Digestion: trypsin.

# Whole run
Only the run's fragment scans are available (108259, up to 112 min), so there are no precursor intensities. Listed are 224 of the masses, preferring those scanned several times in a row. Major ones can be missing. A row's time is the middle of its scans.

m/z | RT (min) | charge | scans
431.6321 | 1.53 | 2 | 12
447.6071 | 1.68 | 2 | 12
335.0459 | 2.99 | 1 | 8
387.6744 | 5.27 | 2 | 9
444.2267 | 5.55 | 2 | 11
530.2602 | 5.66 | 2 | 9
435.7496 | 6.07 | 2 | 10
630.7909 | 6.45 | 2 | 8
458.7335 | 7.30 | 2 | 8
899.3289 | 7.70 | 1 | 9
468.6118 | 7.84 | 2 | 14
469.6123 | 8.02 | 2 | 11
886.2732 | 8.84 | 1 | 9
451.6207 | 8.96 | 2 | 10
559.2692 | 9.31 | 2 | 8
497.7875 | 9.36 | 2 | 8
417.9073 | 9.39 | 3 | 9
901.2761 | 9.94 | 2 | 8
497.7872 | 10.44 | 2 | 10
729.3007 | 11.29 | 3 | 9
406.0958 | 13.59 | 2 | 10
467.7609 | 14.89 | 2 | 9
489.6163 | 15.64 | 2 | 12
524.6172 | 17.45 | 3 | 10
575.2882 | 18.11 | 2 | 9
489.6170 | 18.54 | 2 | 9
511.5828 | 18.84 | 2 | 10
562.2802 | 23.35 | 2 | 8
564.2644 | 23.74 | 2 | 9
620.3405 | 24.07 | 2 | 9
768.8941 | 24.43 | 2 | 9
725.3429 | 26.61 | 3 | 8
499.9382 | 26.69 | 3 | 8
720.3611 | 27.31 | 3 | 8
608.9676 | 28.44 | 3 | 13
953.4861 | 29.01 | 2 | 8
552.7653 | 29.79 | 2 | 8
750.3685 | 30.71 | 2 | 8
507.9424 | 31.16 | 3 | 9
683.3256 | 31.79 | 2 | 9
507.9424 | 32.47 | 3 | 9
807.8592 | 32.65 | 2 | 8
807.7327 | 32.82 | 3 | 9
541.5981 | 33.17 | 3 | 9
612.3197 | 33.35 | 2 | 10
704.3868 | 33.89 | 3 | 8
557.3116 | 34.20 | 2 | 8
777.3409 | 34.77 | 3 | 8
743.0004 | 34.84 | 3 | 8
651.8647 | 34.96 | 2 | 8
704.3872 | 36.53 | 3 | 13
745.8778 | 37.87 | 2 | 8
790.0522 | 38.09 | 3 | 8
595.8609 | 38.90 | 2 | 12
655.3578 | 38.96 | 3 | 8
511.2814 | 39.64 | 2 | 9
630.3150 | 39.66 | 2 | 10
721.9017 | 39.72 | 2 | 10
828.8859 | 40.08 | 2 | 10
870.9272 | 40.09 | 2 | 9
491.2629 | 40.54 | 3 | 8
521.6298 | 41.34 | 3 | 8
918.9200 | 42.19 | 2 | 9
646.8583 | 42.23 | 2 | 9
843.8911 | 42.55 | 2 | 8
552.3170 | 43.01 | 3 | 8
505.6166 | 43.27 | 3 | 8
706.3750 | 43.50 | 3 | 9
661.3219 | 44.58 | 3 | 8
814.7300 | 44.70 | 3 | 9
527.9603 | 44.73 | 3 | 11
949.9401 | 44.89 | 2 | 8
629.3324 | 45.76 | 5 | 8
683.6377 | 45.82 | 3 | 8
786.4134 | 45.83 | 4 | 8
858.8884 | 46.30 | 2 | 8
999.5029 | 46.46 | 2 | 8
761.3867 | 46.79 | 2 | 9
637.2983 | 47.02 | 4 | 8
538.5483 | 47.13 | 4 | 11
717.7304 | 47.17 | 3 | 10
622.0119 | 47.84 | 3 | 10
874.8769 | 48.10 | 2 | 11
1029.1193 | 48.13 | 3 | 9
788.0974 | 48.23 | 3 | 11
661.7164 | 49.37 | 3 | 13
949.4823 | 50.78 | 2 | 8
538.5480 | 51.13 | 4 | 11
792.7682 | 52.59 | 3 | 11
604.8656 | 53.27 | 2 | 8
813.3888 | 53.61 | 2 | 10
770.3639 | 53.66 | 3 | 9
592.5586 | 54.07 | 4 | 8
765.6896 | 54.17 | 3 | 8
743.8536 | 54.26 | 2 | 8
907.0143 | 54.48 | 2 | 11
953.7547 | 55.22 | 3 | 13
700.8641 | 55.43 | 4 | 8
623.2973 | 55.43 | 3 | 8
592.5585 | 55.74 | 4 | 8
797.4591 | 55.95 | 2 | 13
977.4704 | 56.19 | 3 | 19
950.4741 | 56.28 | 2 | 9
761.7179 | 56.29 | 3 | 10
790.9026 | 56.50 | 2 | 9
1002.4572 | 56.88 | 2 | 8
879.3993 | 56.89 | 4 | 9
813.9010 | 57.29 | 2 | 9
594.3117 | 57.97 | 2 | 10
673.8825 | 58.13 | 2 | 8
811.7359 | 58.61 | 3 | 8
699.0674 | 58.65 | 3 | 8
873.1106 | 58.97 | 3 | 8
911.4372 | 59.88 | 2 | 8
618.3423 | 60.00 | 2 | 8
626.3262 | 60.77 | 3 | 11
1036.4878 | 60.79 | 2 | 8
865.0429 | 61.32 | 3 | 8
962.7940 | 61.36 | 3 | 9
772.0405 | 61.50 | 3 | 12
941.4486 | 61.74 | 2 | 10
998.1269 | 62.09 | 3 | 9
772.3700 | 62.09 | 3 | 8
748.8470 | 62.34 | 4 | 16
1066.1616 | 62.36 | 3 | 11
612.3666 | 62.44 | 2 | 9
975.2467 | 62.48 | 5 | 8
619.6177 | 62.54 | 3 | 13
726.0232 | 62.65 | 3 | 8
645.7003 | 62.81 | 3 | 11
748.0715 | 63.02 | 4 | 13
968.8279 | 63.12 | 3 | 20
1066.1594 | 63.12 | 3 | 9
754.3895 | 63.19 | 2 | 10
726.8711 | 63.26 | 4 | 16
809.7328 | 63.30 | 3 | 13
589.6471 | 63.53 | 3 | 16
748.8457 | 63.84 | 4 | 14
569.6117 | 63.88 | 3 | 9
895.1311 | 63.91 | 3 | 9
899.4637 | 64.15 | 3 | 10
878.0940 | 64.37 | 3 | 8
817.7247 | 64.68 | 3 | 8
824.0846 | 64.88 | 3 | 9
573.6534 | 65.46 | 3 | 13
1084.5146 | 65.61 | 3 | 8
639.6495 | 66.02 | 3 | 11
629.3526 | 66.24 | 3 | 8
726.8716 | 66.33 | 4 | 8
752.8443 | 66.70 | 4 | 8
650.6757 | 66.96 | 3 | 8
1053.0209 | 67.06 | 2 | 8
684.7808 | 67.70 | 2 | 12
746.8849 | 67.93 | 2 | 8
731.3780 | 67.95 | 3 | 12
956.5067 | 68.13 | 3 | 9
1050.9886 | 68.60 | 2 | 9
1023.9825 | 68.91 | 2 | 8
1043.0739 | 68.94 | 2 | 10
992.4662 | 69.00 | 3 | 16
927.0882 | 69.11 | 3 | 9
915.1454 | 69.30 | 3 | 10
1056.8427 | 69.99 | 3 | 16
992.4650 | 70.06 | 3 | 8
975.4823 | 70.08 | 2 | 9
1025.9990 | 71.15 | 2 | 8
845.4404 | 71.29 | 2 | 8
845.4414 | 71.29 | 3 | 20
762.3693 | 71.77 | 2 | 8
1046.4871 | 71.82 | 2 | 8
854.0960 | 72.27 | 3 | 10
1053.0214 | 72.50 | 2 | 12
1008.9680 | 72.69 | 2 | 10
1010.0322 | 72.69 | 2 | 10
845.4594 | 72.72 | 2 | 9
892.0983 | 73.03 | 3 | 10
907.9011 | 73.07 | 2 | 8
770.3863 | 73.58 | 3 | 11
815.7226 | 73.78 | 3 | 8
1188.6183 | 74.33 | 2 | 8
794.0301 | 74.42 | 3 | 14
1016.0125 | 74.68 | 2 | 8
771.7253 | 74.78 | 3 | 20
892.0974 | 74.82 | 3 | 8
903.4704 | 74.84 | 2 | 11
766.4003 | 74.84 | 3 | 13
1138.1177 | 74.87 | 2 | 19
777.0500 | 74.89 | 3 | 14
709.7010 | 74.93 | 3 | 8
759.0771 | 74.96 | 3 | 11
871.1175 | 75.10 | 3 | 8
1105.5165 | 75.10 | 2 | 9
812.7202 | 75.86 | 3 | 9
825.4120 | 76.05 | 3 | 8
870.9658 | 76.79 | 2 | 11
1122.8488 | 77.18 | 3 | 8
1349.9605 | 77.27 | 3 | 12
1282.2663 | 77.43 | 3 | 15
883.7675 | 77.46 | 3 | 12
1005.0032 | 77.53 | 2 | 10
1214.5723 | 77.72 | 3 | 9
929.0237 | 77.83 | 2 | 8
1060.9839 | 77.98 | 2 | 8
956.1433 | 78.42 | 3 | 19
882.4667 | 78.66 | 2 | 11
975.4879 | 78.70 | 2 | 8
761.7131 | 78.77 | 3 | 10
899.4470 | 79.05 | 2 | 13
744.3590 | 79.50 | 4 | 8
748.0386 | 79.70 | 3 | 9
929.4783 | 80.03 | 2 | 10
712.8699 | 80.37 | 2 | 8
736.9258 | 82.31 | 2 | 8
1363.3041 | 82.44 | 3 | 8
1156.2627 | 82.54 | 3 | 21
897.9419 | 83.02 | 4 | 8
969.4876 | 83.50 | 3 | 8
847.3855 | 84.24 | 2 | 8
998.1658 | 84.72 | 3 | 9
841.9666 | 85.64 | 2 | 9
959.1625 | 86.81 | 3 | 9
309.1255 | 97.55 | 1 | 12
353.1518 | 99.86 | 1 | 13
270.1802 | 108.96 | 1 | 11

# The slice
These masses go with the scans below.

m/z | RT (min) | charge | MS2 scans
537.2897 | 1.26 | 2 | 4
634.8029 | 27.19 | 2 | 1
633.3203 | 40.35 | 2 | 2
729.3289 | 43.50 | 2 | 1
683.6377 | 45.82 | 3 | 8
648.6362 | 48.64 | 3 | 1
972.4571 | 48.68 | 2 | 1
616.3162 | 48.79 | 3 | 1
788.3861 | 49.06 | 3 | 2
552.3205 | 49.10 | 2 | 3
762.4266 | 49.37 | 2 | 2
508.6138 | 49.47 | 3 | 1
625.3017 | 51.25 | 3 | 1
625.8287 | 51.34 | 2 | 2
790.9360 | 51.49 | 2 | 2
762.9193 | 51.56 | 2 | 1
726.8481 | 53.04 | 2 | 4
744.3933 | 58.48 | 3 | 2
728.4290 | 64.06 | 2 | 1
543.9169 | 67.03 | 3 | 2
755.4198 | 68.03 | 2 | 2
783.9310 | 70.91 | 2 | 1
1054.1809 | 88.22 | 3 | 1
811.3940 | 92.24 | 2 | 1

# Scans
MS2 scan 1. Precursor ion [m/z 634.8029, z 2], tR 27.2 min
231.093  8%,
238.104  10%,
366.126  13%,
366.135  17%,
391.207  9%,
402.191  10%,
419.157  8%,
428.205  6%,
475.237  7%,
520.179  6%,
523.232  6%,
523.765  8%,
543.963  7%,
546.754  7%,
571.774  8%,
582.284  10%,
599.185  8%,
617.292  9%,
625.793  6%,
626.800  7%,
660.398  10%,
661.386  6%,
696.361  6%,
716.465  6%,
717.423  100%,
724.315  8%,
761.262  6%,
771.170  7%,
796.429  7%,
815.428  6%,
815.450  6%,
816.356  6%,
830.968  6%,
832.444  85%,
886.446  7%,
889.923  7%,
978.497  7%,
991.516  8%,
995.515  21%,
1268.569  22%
Match: DASYDGSTIIAR (0.90)
Peak annotations: 717.423 = y7 | 832.444 = y8 | 995.515 = y9 | 660.398 = y6 | 419.157 = b4-H2O | 978.497 = y9-NH3 | 625.793 = parent-H2O++ | 815.428 = y8-NH3

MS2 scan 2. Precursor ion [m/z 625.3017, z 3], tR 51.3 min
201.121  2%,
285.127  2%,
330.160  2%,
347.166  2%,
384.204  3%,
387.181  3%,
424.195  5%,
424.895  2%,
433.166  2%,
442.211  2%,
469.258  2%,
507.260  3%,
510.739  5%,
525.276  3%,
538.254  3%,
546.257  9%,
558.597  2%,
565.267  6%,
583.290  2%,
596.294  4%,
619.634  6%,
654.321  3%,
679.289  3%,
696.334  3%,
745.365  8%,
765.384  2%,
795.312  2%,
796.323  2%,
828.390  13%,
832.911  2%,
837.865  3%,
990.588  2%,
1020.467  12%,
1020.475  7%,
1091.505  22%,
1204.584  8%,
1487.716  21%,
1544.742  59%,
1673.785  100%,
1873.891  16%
Match: SLEGPWIAPKDDAFDGR (0.99)
Peak annotations: 1673.785 = y15 | 1544.742 = y14 | 1091.505 = y10 | 1487.716 = y13 | 1873.891 = parent | 828.390 = y15-H2O++ | 546.257 = y10++ | 1204.584 = y11 | 1020.475 = y9 | 565.267 = y5 | 619.634 = parent-NH3+++ | 510.739 = y9++ | 596.294 = y16+++ | 387.181 = b4 | 765.384 = b7-H2O | 330.160 = b3 | 558.597 = y15+++ | 201.121 = b2 | 347.166 = y3 | 795.312 = y7

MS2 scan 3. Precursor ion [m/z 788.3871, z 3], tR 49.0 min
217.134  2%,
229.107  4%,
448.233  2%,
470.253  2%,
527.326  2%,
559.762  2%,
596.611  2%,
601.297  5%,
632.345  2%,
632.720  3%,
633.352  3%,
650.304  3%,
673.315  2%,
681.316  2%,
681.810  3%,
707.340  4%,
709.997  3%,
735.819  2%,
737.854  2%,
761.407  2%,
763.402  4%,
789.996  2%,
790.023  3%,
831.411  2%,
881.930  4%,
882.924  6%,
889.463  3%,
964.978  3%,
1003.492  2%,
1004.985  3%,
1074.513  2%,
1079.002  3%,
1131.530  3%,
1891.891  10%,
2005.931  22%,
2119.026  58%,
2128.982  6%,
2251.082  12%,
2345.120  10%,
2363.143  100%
Match: IMLNETSYHGSGAIQEIATEAK (0.90)
Peak annotations: 2363.143 = parent | 2119.026 = y20 | 2005.931 = y19 | 1891.891 = y18 | 2128.982 = b20-NH3 | 601.297 = b5 | 881.930 = y17++ | 889.463 = y8 | 448.233 = y4 | 737.854 = b14++ | 1003.492 = y19++ | 761.407 = y7 | 831.411 = y16++ | 681.316 = b13++ | 217.134 = a2

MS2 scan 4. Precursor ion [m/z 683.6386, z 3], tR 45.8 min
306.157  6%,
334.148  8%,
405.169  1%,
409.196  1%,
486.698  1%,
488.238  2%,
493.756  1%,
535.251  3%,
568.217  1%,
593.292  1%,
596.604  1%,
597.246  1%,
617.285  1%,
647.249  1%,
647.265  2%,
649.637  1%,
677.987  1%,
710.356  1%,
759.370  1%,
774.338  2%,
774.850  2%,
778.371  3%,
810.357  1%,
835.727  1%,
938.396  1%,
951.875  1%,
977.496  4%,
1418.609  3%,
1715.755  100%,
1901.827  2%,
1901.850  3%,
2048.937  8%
Match: FWPAEGYEPGHGQPSFDK (0.90)
Peak annotations: 1715.755 = y16 | 334.148 = b2 | 306.157 = a2 | 1418.609 = y13 | 1901.850 = y17 | 535.251 = y10++ | 778.371 = y7 | 647.265 = internal-PAEGYE | 774.338 = y14++ | 593.292 = y5

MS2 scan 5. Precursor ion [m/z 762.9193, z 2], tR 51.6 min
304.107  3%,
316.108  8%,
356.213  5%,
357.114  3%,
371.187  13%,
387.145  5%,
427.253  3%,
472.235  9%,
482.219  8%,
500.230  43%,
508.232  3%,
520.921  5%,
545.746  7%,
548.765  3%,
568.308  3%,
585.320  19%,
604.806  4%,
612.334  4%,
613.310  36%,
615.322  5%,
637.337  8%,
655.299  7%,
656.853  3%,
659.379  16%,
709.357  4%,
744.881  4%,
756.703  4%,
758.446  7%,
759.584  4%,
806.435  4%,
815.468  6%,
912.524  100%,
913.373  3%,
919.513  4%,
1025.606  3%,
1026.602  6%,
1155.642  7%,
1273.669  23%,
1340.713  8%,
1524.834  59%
Match: IAGEQ[Deamidated]LPGVINVSAR (0.99)
Peak annotations: 912.524 = y9 | 1524.834 = parent | 500.230 = b5 | 613.310 = b6 | 585.320 = a6 | 659.379 = y6 | 371.187 = b4 | 472.235 = a5 | 1340.713 = y13 | 482.219 = b5-H2O | 758.446 = y7 | 815.468 = y8 | 387.145 = internal-AGEQ[Deamidated] | 1025.606 = y10

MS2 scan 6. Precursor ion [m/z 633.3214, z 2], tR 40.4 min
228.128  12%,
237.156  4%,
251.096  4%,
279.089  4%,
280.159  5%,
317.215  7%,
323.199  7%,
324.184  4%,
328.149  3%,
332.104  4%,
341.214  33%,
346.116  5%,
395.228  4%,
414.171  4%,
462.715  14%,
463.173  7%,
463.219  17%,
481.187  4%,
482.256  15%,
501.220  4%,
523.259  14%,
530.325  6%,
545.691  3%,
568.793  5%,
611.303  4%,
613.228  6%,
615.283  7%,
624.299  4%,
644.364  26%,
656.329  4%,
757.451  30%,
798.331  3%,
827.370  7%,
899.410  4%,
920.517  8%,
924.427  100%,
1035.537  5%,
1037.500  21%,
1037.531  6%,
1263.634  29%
Match: ETDYLNNVIGK (0.99)
Peak annotations: 757.451 = y7 | 644.364 = y6 | 920.517 = y8 | 317.215 = y3 | 530.325 = y5 | 346.116 = b3 | 568.793 = y10++ | 1035.537 = y9

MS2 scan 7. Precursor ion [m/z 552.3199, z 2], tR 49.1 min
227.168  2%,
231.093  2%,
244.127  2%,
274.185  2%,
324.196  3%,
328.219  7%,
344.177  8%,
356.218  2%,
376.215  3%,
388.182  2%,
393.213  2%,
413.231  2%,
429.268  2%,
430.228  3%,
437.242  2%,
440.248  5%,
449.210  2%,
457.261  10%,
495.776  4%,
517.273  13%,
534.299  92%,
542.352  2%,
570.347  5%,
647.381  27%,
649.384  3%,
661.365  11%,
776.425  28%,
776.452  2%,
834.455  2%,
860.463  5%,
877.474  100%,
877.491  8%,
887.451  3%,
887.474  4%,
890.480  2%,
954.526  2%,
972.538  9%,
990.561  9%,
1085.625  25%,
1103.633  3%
Match: ILTEIPYVR (0.99)
Peak annotations: 877.474 = y7 | 534.299 = y4 | 776.425 = y6 | 647.381 = y5 | 517.273 = y4-NH3 | 457.261 = b4 | 990.561 = y8 | 972.538 = y8-H2O | 344.177 = internal-LTE | 328.219 = b3 | 570.347 = b5 | 860.463 = y7-NH3 | 495.776 = y8++ | 649.384 = b6-H2O | 430.228 = y7-H2O++ | 1103.633 = parent | 324.196 = y5++ | 429.268 = a4 | 437.242 = y3 | 274.185 = y2 | 542.352 = a5

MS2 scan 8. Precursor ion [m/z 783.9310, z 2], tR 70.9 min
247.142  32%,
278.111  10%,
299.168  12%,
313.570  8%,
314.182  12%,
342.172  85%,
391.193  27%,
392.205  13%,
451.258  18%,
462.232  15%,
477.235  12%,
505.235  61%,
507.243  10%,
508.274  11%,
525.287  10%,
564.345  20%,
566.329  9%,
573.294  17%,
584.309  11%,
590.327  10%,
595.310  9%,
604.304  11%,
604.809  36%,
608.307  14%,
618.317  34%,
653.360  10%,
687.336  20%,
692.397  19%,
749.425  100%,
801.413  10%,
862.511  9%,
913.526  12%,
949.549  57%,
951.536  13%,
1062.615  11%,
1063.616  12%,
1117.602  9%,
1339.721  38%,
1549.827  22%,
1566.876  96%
Match: [Carbamidomethyl]-VANYLSIGQIYLR (0.75) or none of these (0.25)
Peak annotations: 749.425 = y6 | 342.172 = b3 | 505.235 = b4 | 949.549 = y8 | 1339.721 = y11 | 618.317 = b5 | 391.193 = internal-NYL | 687.336 = b6-H2O | 564.345 = y4 | 692.397 = y5 | 451.258 = y3 | 462.232 = internal-ANYL | 1063.616 = y9 iso1 | 299.168 = internal-IGQ | 314.182 = a3 | 1062.615 = y9 | 278.111 = internal-NY | 801.413 = b7-NH3 | 590.327 = a5 | 862.511 = y7

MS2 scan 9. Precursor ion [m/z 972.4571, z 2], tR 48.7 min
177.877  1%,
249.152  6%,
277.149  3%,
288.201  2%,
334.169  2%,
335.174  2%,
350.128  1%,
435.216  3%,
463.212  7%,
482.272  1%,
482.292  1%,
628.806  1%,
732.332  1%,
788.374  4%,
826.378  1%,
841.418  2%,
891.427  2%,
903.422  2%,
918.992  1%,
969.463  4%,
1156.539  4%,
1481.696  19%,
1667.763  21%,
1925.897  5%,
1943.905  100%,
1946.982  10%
Match: YIGEPEVWEETEGHIR (0.90)
Peak annotations: 1943.905 = parent | 1667.763 = y14 | 1481.696 = y12 | 463.212 = b4 | 788.374 = b7 | 1156.539 = y9 | 841.418 = y7 | 288.201 = y2 | 482.292 = y4

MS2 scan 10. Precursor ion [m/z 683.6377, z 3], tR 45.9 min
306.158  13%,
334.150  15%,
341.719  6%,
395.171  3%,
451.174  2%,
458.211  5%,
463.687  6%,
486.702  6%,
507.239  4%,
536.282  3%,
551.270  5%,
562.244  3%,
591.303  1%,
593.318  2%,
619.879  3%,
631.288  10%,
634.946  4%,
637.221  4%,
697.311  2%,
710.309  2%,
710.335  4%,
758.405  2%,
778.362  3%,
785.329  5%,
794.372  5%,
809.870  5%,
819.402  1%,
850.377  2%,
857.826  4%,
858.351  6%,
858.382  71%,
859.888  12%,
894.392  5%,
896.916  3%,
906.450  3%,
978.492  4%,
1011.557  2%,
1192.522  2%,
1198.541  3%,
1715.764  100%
Same precursor as scan 4 and at about the same time. Shared peaks include scan 4's b2, y7 and y16.
Match: FWPAEGYEPGHGQPSFDK (0.90)
Peak annotations: 1715.764 = y16 | 858.382 = y16++ | 334.150 = b2 | 306.158 = a2 | 631.288 = b5 | 809.870 = y15++ | 894.392 = b16++ | 458.211 = y8++ | 1198.541 = y11 | 778.362 = y7

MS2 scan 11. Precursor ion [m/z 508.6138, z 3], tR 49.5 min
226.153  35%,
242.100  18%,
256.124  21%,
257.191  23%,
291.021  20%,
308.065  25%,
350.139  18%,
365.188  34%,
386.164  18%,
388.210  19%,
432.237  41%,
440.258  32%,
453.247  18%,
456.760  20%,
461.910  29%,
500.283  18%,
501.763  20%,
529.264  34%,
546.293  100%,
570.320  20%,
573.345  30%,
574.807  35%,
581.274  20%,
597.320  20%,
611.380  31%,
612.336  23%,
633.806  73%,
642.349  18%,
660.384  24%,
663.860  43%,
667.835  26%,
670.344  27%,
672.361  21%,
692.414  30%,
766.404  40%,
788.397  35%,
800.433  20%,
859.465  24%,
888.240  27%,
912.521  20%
Match: IAGEQLPGVINVSAR (0.60) or none of these (0.40)
Peak annotations: 546.293 = y5 | 766.404 = b8 | 529.264 = y5-NH3 | 612.336 = b6 | 912.521 = y9 | 456.760 = y9++ | 642.349 = y6-NH3 | 386.164 = internal-AGEQ

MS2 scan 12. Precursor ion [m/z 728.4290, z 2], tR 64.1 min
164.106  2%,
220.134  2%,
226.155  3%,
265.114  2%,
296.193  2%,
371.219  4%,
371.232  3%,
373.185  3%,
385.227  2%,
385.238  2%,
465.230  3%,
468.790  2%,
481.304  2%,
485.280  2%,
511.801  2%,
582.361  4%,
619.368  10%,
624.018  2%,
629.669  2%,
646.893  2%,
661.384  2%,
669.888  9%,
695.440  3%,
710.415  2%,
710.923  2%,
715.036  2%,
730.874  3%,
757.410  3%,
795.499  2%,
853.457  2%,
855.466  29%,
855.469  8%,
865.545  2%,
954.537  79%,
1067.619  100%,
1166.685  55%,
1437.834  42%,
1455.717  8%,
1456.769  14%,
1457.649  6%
Match: MAGLKPSAVVIVATV (0.99)
Peak annotations: 1067.619 = b11 | 954.537 = b10 | 1166.685 = b12 | 619.368 = b13++ | 669.888 = b14++ | 855.469 = b9 | 373.185 = b4 | 385.238 = internal-IVAT

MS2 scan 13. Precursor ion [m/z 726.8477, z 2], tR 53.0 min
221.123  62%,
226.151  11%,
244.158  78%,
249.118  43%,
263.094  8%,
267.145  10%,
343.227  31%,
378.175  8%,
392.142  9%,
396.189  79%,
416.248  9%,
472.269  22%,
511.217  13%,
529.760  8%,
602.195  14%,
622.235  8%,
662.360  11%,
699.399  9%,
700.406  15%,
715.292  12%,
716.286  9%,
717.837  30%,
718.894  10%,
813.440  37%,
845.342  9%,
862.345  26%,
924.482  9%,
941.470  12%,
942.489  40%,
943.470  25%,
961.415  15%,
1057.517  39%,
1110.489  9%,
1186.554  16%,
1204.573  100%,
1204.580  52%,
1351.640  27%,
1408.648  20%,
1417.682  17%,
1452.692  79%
Match: TFFDENNLEVPK (0.99)
Peak annotations: 396.189 = b3 | 1452.692 = parent | 221.123 = a2 | 1204.580 = y10 | 249.118 = b2 | 942.489 = y8 | 1057.517 = y9 | 813.440 = y7 | 343.227 = y3 | 717.837 = parent-H2O++ | 1351.640 = y11 | 472.269 = y4 | 1186.554 = y10-H2O | 511.217 = b4 | 392.142 = internal-FDE | 924.482 = y8-H2O | 1110.489 = b9 | 699.399 = y6 | 622.235 = b5-H2O | 378.175 = b3-H2O

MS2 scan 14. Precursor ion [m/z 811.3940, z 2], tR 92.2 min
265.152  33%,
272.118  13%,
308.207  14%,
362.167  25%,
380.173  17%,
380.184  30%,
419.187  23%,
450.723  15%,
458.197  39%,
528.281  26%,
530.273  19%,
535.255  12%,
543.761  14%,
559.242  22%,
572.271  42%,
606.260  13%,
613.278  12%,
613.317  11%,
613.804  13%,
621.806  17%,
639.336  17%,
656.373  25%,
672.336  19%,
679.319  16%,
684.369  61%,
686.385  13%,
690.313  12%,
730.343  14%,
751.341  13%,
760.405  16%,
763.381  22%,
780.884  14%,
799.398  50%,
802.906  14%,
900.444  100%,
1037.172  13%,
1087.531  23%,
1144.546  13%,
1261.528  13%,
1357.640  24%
Match: IPVSMGVDTWGVDFV (0.90)
Peak annotations: 900.444 = b9 | 684.369 = b7 | 799.398 = b8 | 265.152 = y2 | 380.184 = y3 | 528.281 = b5 | 362.167 = y3-H2O | 656.373 = a7 | 1357.640 = b13 | 419.187 = internal-GVDF

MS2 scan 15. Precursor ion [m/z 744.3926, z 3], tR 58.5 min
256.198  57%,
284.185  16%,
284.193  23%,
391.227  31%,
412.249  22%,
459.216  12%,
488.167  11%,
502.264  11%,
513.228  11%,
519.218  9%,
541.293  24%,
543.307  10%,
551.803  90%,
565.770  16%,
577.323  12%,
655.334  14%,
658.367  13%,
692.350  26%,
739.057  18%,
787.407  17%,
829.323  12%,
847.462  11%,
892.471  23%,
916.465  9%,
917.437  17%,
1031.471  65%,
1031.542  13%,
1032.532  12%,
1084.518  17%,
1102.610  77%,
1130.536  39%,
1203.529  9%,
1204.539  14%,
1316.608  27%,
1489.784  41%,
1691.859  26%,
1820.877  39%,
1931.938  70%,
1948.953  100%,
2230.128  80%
Match: unknown

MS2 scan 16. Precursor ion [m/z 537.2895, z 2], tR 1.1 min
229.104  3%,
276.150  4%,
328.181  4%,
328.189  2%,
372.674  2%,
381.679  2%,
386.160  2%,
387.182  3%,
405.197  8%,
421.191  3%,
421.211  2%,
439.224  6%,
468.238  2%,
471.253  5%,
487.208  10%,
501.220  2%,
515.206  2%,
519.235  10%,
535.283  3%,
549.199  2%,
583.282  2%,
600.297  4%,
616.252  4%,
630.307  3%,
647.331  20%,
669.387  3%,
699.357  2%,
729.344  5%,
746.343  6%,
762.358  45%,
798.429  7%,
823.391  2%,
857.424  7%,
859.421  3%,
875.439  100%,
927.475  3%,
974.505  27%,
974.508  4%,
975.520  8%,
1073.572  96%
Match: VVIDKNEEK (0.99)
Peak annotations: 875.439 = y7 | 1073.572 = parent | 762.358 = y6 | 647.331 = y5 | 519.235 = y4 | 487.208 = internal-DKNE | 405.197 = y3 | 857.424 = y7-H2O | 798.429 = b7 | 471.253 = internal-IDKN | 974.508 = y8 | 276.150 = y2 | 669.387 = b6 | 927.475 = b8 | 630.307 = y5-NH3 | 387.182 = y3-H2O | 372.674 = y6-H2O++ | 381.679 = y6++

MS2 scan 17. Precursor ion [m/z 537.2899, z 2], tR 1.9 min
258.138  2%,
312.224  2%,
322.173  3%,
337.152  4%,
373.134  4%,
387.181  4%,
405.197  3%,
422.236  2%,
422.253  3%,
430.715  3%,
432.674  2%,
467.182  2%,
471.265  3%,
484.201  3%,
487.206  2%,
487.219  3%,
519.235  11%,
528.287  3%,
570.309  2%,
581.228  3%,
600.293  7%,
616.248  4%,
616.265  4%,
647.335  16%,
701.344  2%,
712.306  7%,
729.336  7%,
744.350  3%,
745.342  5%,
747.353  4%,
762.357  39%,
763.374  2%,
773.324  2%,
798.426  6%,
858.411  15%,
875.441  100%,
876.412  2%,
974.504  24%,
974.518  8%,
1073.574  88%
The same precursor as scan 16. The peaks in common include scan 16's b7, y3, y4, y5, y6, y7 and y8.
Match: VVIDKNEEK (0.99)
Peak annotations: 875.441 = y7 | 1073.574 = parent | 762.357 = y6 | 647.335 = y5 | 858.411 = y7-NH3 | 519.235 = y4 | 974.518 = y8 | 798.426 = b7 | 745.342 = y6-NH3 | 373.134 = internal-NEE | 387.181 = y3-H2O | 405.197 = y3 | 744.350 = y6-H2O | 528.287 = parent-H2O++ | 312.224 = b3

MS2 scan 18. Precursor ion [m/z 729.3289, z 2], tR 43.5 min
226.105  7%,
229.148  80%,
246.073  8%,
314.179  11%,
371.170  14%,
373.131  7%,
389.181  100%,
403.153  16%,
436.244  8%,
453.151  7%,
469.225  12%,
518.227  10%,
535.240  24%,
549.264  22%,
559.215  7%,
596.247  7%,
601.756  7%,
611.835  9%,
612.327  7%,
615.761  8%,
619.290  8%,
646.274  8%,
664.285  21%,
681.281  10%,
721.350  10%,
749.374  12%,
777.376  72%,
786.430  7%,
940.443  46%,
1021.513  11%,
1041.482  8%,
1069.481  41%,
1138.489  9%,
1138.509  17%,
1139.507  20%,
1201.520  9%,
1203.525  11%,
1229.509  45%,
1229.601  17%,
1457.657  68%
Match: KYDAADIYEC[Carbamidomethyl]PI (0.99)
Peak annotations: 389.181 = y3 | 777.376 = b7 | 1457.657 = parent | 940.443 = b8 | 1229.509 = b10 | 1069.481 = b9 | 535.240 = b9++ | 549.264 = b5 | 664.285 = b6 | 371.170 = y3-H2O | 749.374 = a7 | 518.227 = y4 | 681.281 = y5 | 1201.520 = a10 | 1041.482 = a9 | 646.274 = b6-H2O | 373.131 = internal-DAAD

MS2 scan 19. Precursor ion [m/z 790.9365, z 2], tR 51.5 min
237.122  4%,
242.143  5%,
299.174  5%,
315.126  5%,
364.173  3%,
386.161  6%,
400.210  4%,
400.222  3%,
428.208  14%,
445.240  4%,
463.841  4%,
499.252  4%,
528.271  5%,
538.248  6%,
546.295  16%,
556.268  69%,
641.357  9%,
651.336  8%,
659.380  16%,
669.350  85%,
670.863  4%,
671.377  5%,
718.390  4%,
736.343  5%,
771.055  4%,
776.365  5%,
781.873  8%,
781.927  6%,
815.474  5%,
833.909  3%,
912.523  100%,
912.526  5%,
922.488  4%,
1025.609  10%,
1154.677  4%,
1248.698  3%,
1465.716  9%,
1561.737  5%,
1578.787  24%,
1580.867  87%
Relative to scan 5, the neutral mass is about 56.03 Da heavier. Recurring here: scan 5's y6, y8, y9 and y10. Moved by the same mass: scan 5's b5 to 556.268, b6 to 669.350.
Match: [Carbamidomethyl]-IAGEQLPGVINVSAR (0.75) or none of these (0.25)
Peak annotations: 1580.867 = parent | 669.350 = b6 | 556.268 = b5 | 546.295 = y5 | 659.380 = y6 | 428.208 = b4 | 1025.609 = y10 | 641.357 = y6-H2O | 651.336 = b6-H2O | 781.927 = parent-H2O++ | 315.126 = internal-GEQ | 912.526 = y9 | 528.271 = a5 | 815.474 = y8 | 299.174 = b3 | 922.488 = b9 | 1248.698 = b12

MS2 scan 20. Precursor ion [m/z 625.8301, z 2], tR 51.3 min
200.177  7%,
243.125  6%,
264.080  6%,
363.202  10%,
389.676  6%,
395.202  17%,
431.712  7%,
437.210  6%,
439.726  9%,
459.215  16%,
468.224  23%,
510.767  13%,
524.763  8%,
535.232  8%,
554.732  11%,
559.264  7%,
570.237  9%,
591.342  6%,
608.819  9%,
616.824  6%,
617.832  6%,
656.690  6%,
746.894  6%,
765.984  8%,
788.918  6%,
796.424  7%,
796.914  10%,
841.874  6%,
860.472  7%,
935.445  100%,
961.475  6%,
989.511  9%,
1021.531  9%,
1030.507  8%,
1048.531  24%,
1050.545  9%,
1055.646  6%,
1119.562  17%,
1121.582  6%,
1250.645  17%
Match: KYAGLDGTEIAI (0.45) or none of these (0.55)
Peak annotations: 935.445 = b9 | 1048.531 = b10 | 468.224 = b9++ | 1119.562 = b11 | 459.215 = b9-H2O++ | 363.202 = b3 | 524.763 = b10++ | 1030.507 = b10-H2O | 616.824 = parent-H2O++

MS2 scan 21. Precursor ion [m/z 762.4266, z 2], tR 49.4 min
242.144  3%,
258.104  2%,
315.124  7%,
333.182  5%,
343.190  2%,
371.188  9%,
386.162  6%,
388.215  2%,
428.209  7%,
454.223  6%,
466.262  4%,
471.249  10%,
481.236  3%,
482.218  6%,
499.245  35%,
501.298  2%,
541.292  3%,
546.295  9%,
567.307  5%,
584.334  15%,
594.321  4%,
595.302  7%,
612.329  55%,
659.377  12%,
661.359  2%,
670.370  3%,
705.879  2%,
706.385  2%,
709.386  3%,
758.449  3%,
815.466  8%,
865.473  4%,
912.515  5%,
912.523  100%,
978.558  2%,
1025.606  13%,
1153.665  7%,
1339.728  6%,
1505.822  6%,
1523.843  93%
Against scan 5, the neutral mass is about 0.99 Da lighter. The peaks in common include that scan's b4, y6, y7, y8, y9 and y10. Moved by the same mass: that scan's b5 to 499.245, b6 to 612.329, y13 to 1339.728.
Match: IAGEQLPGVINVSAR (0.99)
Peak annotations: 912.523 = y9 | 1523.843 = parent | 612.329 = b6 | 499.245 = b5 | 584.334 = a6 | 1025.606 = y10 | 659.377 = y6 | 546.295 = y5 | 371.188 = b4 | 815.466 = y8 | 595.302 = b6-NH3 | 1153.665 = y11 | 428.209 = internal-GEQL | 386.162 = internal-AGEQ | 1339.728 = y13 | 482.218 = b5-NH3 | 333.182 = y3 | 594.321 = b6-H2O | 865.473 = b9 | 481.236 = b5-H2O | 758.449 = y7 | 709.386 = b7 | 242.144 = b3 | 670.370 = y13++ | 661.359 = y13-H2O++ | 706.385 = y14++ iso1 | 978.558 = b10 | 705.879 = y14++

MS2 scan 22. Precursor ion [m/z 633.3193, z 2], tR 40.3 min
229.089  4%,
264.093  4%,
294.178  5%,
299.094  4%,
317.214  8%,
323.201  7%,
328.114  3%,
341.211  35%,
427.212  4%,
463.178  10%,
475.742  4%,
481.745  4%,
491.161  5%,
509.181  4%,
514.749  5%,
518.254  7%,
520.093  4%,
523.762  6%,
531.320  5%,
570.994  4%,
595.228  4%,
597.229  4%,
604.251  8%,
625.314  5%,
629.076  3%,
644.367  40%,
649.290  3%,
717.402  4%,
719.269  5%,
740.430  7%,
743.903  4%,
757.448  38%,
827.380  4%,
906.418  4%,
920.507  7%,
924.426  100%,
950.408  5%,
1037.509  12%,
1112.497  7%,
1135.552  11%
The same precursor as scan 6 and at about the same time. Recurring here: that scan's y3, y6, y7 and y8.
Match: ETDYLNNVIGK (0.90)
Peak annotations: 644.367 = y6 | 757.448 = y7 | 604.251 = b5-H2O | 317.214 = y3 | 920.507 = y8 | 509.181 = b4

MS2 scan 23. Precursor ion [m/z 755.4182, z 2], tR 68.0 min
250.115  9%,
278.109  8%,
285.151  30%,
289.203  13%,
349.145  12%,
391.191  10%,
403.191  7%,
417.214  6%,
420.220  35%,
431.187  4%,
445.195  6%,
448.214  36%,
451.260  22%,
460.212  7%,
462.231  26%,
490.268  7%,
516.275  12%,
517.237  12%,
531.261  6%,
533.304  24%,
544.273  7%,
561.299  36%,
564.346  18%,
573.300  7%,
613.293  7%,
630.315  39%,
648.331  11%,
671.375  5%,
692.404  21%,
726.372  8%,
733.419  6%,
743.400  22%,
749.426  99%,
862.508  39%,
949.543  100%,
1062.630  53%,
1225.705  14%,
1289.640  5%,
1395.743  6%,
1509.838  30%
Match: VANYLSIGQIYLR (0.99)
Peak annotations: 949.543 = y8 | 749.426 = y6 | 1062.630 = y9 | 862.508 = y7 | 630.315 = b6-H2O | 448.214 = b4 | 561.299 = b5 | 420.220 = a4 | 285.151 = b3 | 1509.838 = parent | 462.231 = internal-ANYL | 533.304 = a5 | 451.260 = y3 | 743.400 = b7-H2O | 692.404 = y5 | 564.346 = y4 | 349.145 = internal-ANY | 648.331 = b6 | 250.115 = internal-NY-CO | 278.109 = internal-NY | 544.273 = b5-NH3 | 431.187 = b4-NH3

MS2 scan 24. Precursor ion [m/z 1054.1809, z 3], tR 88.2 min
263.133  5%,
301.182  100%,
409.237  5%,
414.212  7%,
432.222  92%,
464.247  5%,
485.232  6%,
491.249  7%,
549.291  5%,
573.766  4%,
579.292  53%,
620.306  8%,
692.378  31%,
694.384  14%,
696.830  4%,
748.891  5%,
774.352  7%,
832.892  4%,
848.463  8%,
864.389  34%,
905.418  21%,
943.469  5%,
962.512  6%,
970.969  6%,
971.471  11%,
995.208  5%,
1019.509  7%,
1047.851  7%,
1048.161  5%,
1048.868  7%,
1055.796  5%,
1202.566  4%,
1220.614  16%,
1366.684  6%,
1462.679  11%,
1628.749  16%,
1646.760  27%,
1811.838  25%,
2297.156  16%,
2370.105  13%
Match: YVVEGANMPTTLDATTYLQENGVLFMPGK isolated at M+1 (0.85) or none of these (0.15)
Peak annotations: 301.182 = y3 | 432.222 = y4 | 579.292 = y5 | 864.389 = b8 | 692.378 = y6 | 1646.760 = b16-H2O | 1462.679 = b14 | 848.463 = y8 | 414.212 = y4-H2O | 491.249 = b4 | 1047.851 = parent-H2O+++ | 485.232 = internal-LQEN | 962.512 = y9 | 1048.161 = parent-NH3+++ | 263.133 = b2 | 1202.566 = y11-NH3

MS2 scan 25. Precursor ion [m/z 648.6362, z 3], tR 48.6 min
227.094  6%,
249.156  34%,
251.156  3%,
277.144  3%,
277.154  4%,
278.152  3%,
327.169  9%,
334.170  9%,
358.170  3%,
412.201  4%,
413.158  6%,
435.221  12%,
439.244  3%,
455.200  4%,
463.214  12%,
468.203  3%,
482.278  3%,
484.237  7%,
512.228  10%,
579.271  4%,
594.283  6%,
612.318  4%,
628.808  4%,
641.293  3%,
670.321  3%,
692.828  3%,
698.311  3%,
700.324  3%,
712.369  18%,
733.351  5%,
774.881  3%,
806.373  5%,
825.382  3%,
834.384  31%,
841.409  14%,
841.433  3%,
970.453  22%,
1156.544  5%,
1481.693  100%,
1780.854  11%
Same neutral mass as scan 9, in a different charge state and at about the same time. Shared peaks include scan 9's b4, y7, y9 and y12.
Match: YIGEPEVWEETEGHIR (0.99)
Peak annotations: 1481.693 = y12 | 249.156 = a2 | 834.384 = y14++ | 970.453 = y8 | 712.369 = y6 | 841.409 = y7 | 463.214 = b4 | 435.221 = a4 | 1780.854 = y15 | 334.170 = b3 | 594.283 = y15+++ | 1156.544 = y9 | 412.201 = y7-H2O++ | 277.154 = b2 | 482.278 = y4 | 825.382 = y14-H2O++ | 692.828 = y11++ | 641.293 = internal-PEVWE

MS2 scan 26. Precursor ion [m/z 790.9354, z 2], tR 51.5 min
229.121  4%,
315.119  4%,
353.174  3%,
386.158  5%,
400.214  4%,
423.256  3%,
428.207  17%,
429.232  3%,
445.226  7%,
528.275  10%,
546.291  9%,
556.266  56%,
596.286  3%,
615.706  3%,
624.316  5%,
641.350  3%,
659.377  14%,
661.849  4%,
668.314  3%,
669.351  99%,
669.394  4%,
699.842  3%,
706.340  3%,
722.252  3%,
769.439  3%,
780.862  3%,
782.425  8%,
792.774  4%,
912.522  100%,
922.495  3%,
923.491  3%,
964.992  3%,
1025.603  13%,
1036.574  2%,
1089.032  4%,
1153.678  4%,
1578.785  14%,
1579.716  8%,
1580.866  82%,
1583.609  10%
Match: [Carbamidomethyl]-IAGEQLPGVINVSAR (0.40) or none of these (0.60)
Peak annotations: 912.522 = y9 | 669.351 = b6 | 1580.866 = parent | 556.266 = b5 | 428.207 = b4 | 659.377 = y6 | 1025.603 = y10 | 528.275 = y5-H2O | 546.291 = y5 | 782.425 = parent-NH3++ | 400.214 = a4 | 661.849 = y13-NH3++ | 1153.678 = y11 | 922.495 = b9 | 923.491 = b9 iso1

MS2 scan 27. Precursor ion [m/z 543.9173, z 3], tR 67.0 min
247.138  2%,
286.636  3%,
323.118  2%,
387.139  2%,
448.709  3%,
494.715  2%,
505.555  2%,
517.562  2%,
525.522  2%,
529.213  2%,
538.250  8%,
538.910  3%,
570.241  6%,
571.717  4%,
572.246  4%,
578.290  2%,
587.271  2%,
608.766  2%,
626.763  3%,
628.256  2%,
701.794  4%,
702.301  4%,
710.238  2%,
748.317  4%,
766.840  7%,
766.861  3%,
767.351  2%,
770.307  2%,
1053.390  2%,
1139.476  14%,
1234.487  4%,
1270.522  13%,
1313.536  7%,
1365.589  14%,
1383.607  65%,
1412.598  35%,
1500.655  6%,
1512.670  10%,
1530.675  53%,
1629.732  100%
Match: no reliable match

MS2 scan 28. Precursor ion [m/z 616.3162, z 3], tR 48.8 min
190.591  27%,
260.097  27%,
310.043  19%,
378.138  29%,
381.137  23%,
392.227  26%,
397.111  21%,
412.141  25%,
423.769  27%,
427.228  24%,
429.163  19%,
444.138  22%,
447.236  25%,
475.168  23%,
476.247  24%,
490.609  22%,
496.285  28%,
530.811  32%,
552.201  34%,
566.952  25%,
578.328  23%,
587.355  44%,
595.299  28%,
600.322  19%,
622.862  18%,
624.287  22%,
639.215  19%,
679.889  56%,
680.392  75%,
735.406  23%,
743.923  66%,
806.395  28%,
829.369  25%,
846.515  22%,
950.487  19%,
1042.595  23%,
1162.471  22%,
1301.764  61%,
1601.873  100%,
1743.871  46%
Match: NMDQGGAIVDLRPYVAK (0.99)
Peak annotations: 1601.873 = y15 | 680.392 = y13++ iso1 | 743.923 = y14++ | 1301.764 = y12 | 679.889 = y13++ | 587.355 = y10++ | 530.811 = y9++ | 496.285 = y14+++ | 806.395 = b15-H2O++ | 423.769 = y7++ | 735.406 = y14-NH3++ | 1042.595 = y9-H2O | 846.515 = y7 | 622.862 = y11++

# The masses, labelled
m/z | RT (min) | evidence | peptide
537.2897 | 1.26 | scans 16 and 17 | VVIDKNEEK
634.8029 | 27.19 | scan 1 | DASYDGSTIIAR
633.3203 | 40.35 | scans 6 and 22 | ETDYLNNVIGK
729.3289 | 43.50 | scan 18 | KYDAADIYEC[Carbamidomethyl]PI
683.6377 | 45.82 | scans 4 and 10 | FWPAEGYEPGHGQPSFDK
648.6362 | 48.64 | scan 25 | YIGEPEVWEETEGHIR
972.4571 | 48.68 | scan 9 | YIGEPEVWEETEGHIR
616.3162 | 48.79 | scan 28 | NMDQGGAIVDLRPYVAK
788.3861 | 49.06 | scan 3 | IMLNETSYHGSGAIQEIATEAK
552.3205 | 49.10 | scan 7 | ILTEIPYVR
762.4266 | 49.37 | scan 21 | IAGEQLPGVINVSAR
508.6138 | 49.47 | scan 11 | IAGEQLPGVINVSAR (uncertain)
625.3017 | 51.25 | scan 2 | SLEGPWIAPKDDAFDGR
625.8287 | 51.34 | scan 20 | KYAGLDGTEIAI (only a guess)
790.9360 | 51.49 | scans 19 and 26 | [Carbamidomethyl]-IAGEQLPGVINVSAR (uncertain)
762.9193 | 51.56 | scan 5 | IAGEQ[Deamidated]LPGVINVSAR
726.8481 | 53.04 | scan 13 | TFFDENNLEVPK
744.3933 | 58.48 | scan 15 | unlabelled
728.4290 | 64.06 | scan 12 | MAGLKPSAVVIVATV
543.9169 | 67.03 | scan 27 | unlabelled
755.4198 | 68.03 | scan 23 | VANYLSIGQIYLR
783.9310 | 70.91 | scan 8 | [Carbamidomethyl]-VANYLSIGQIYLR (uncertain)
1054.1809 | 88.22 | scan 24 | YVVEGANMPTTLDATTYLQENGVLFMPGK isolated at M+1
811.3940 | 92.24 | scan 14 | IPVSMGVDTWGVDFV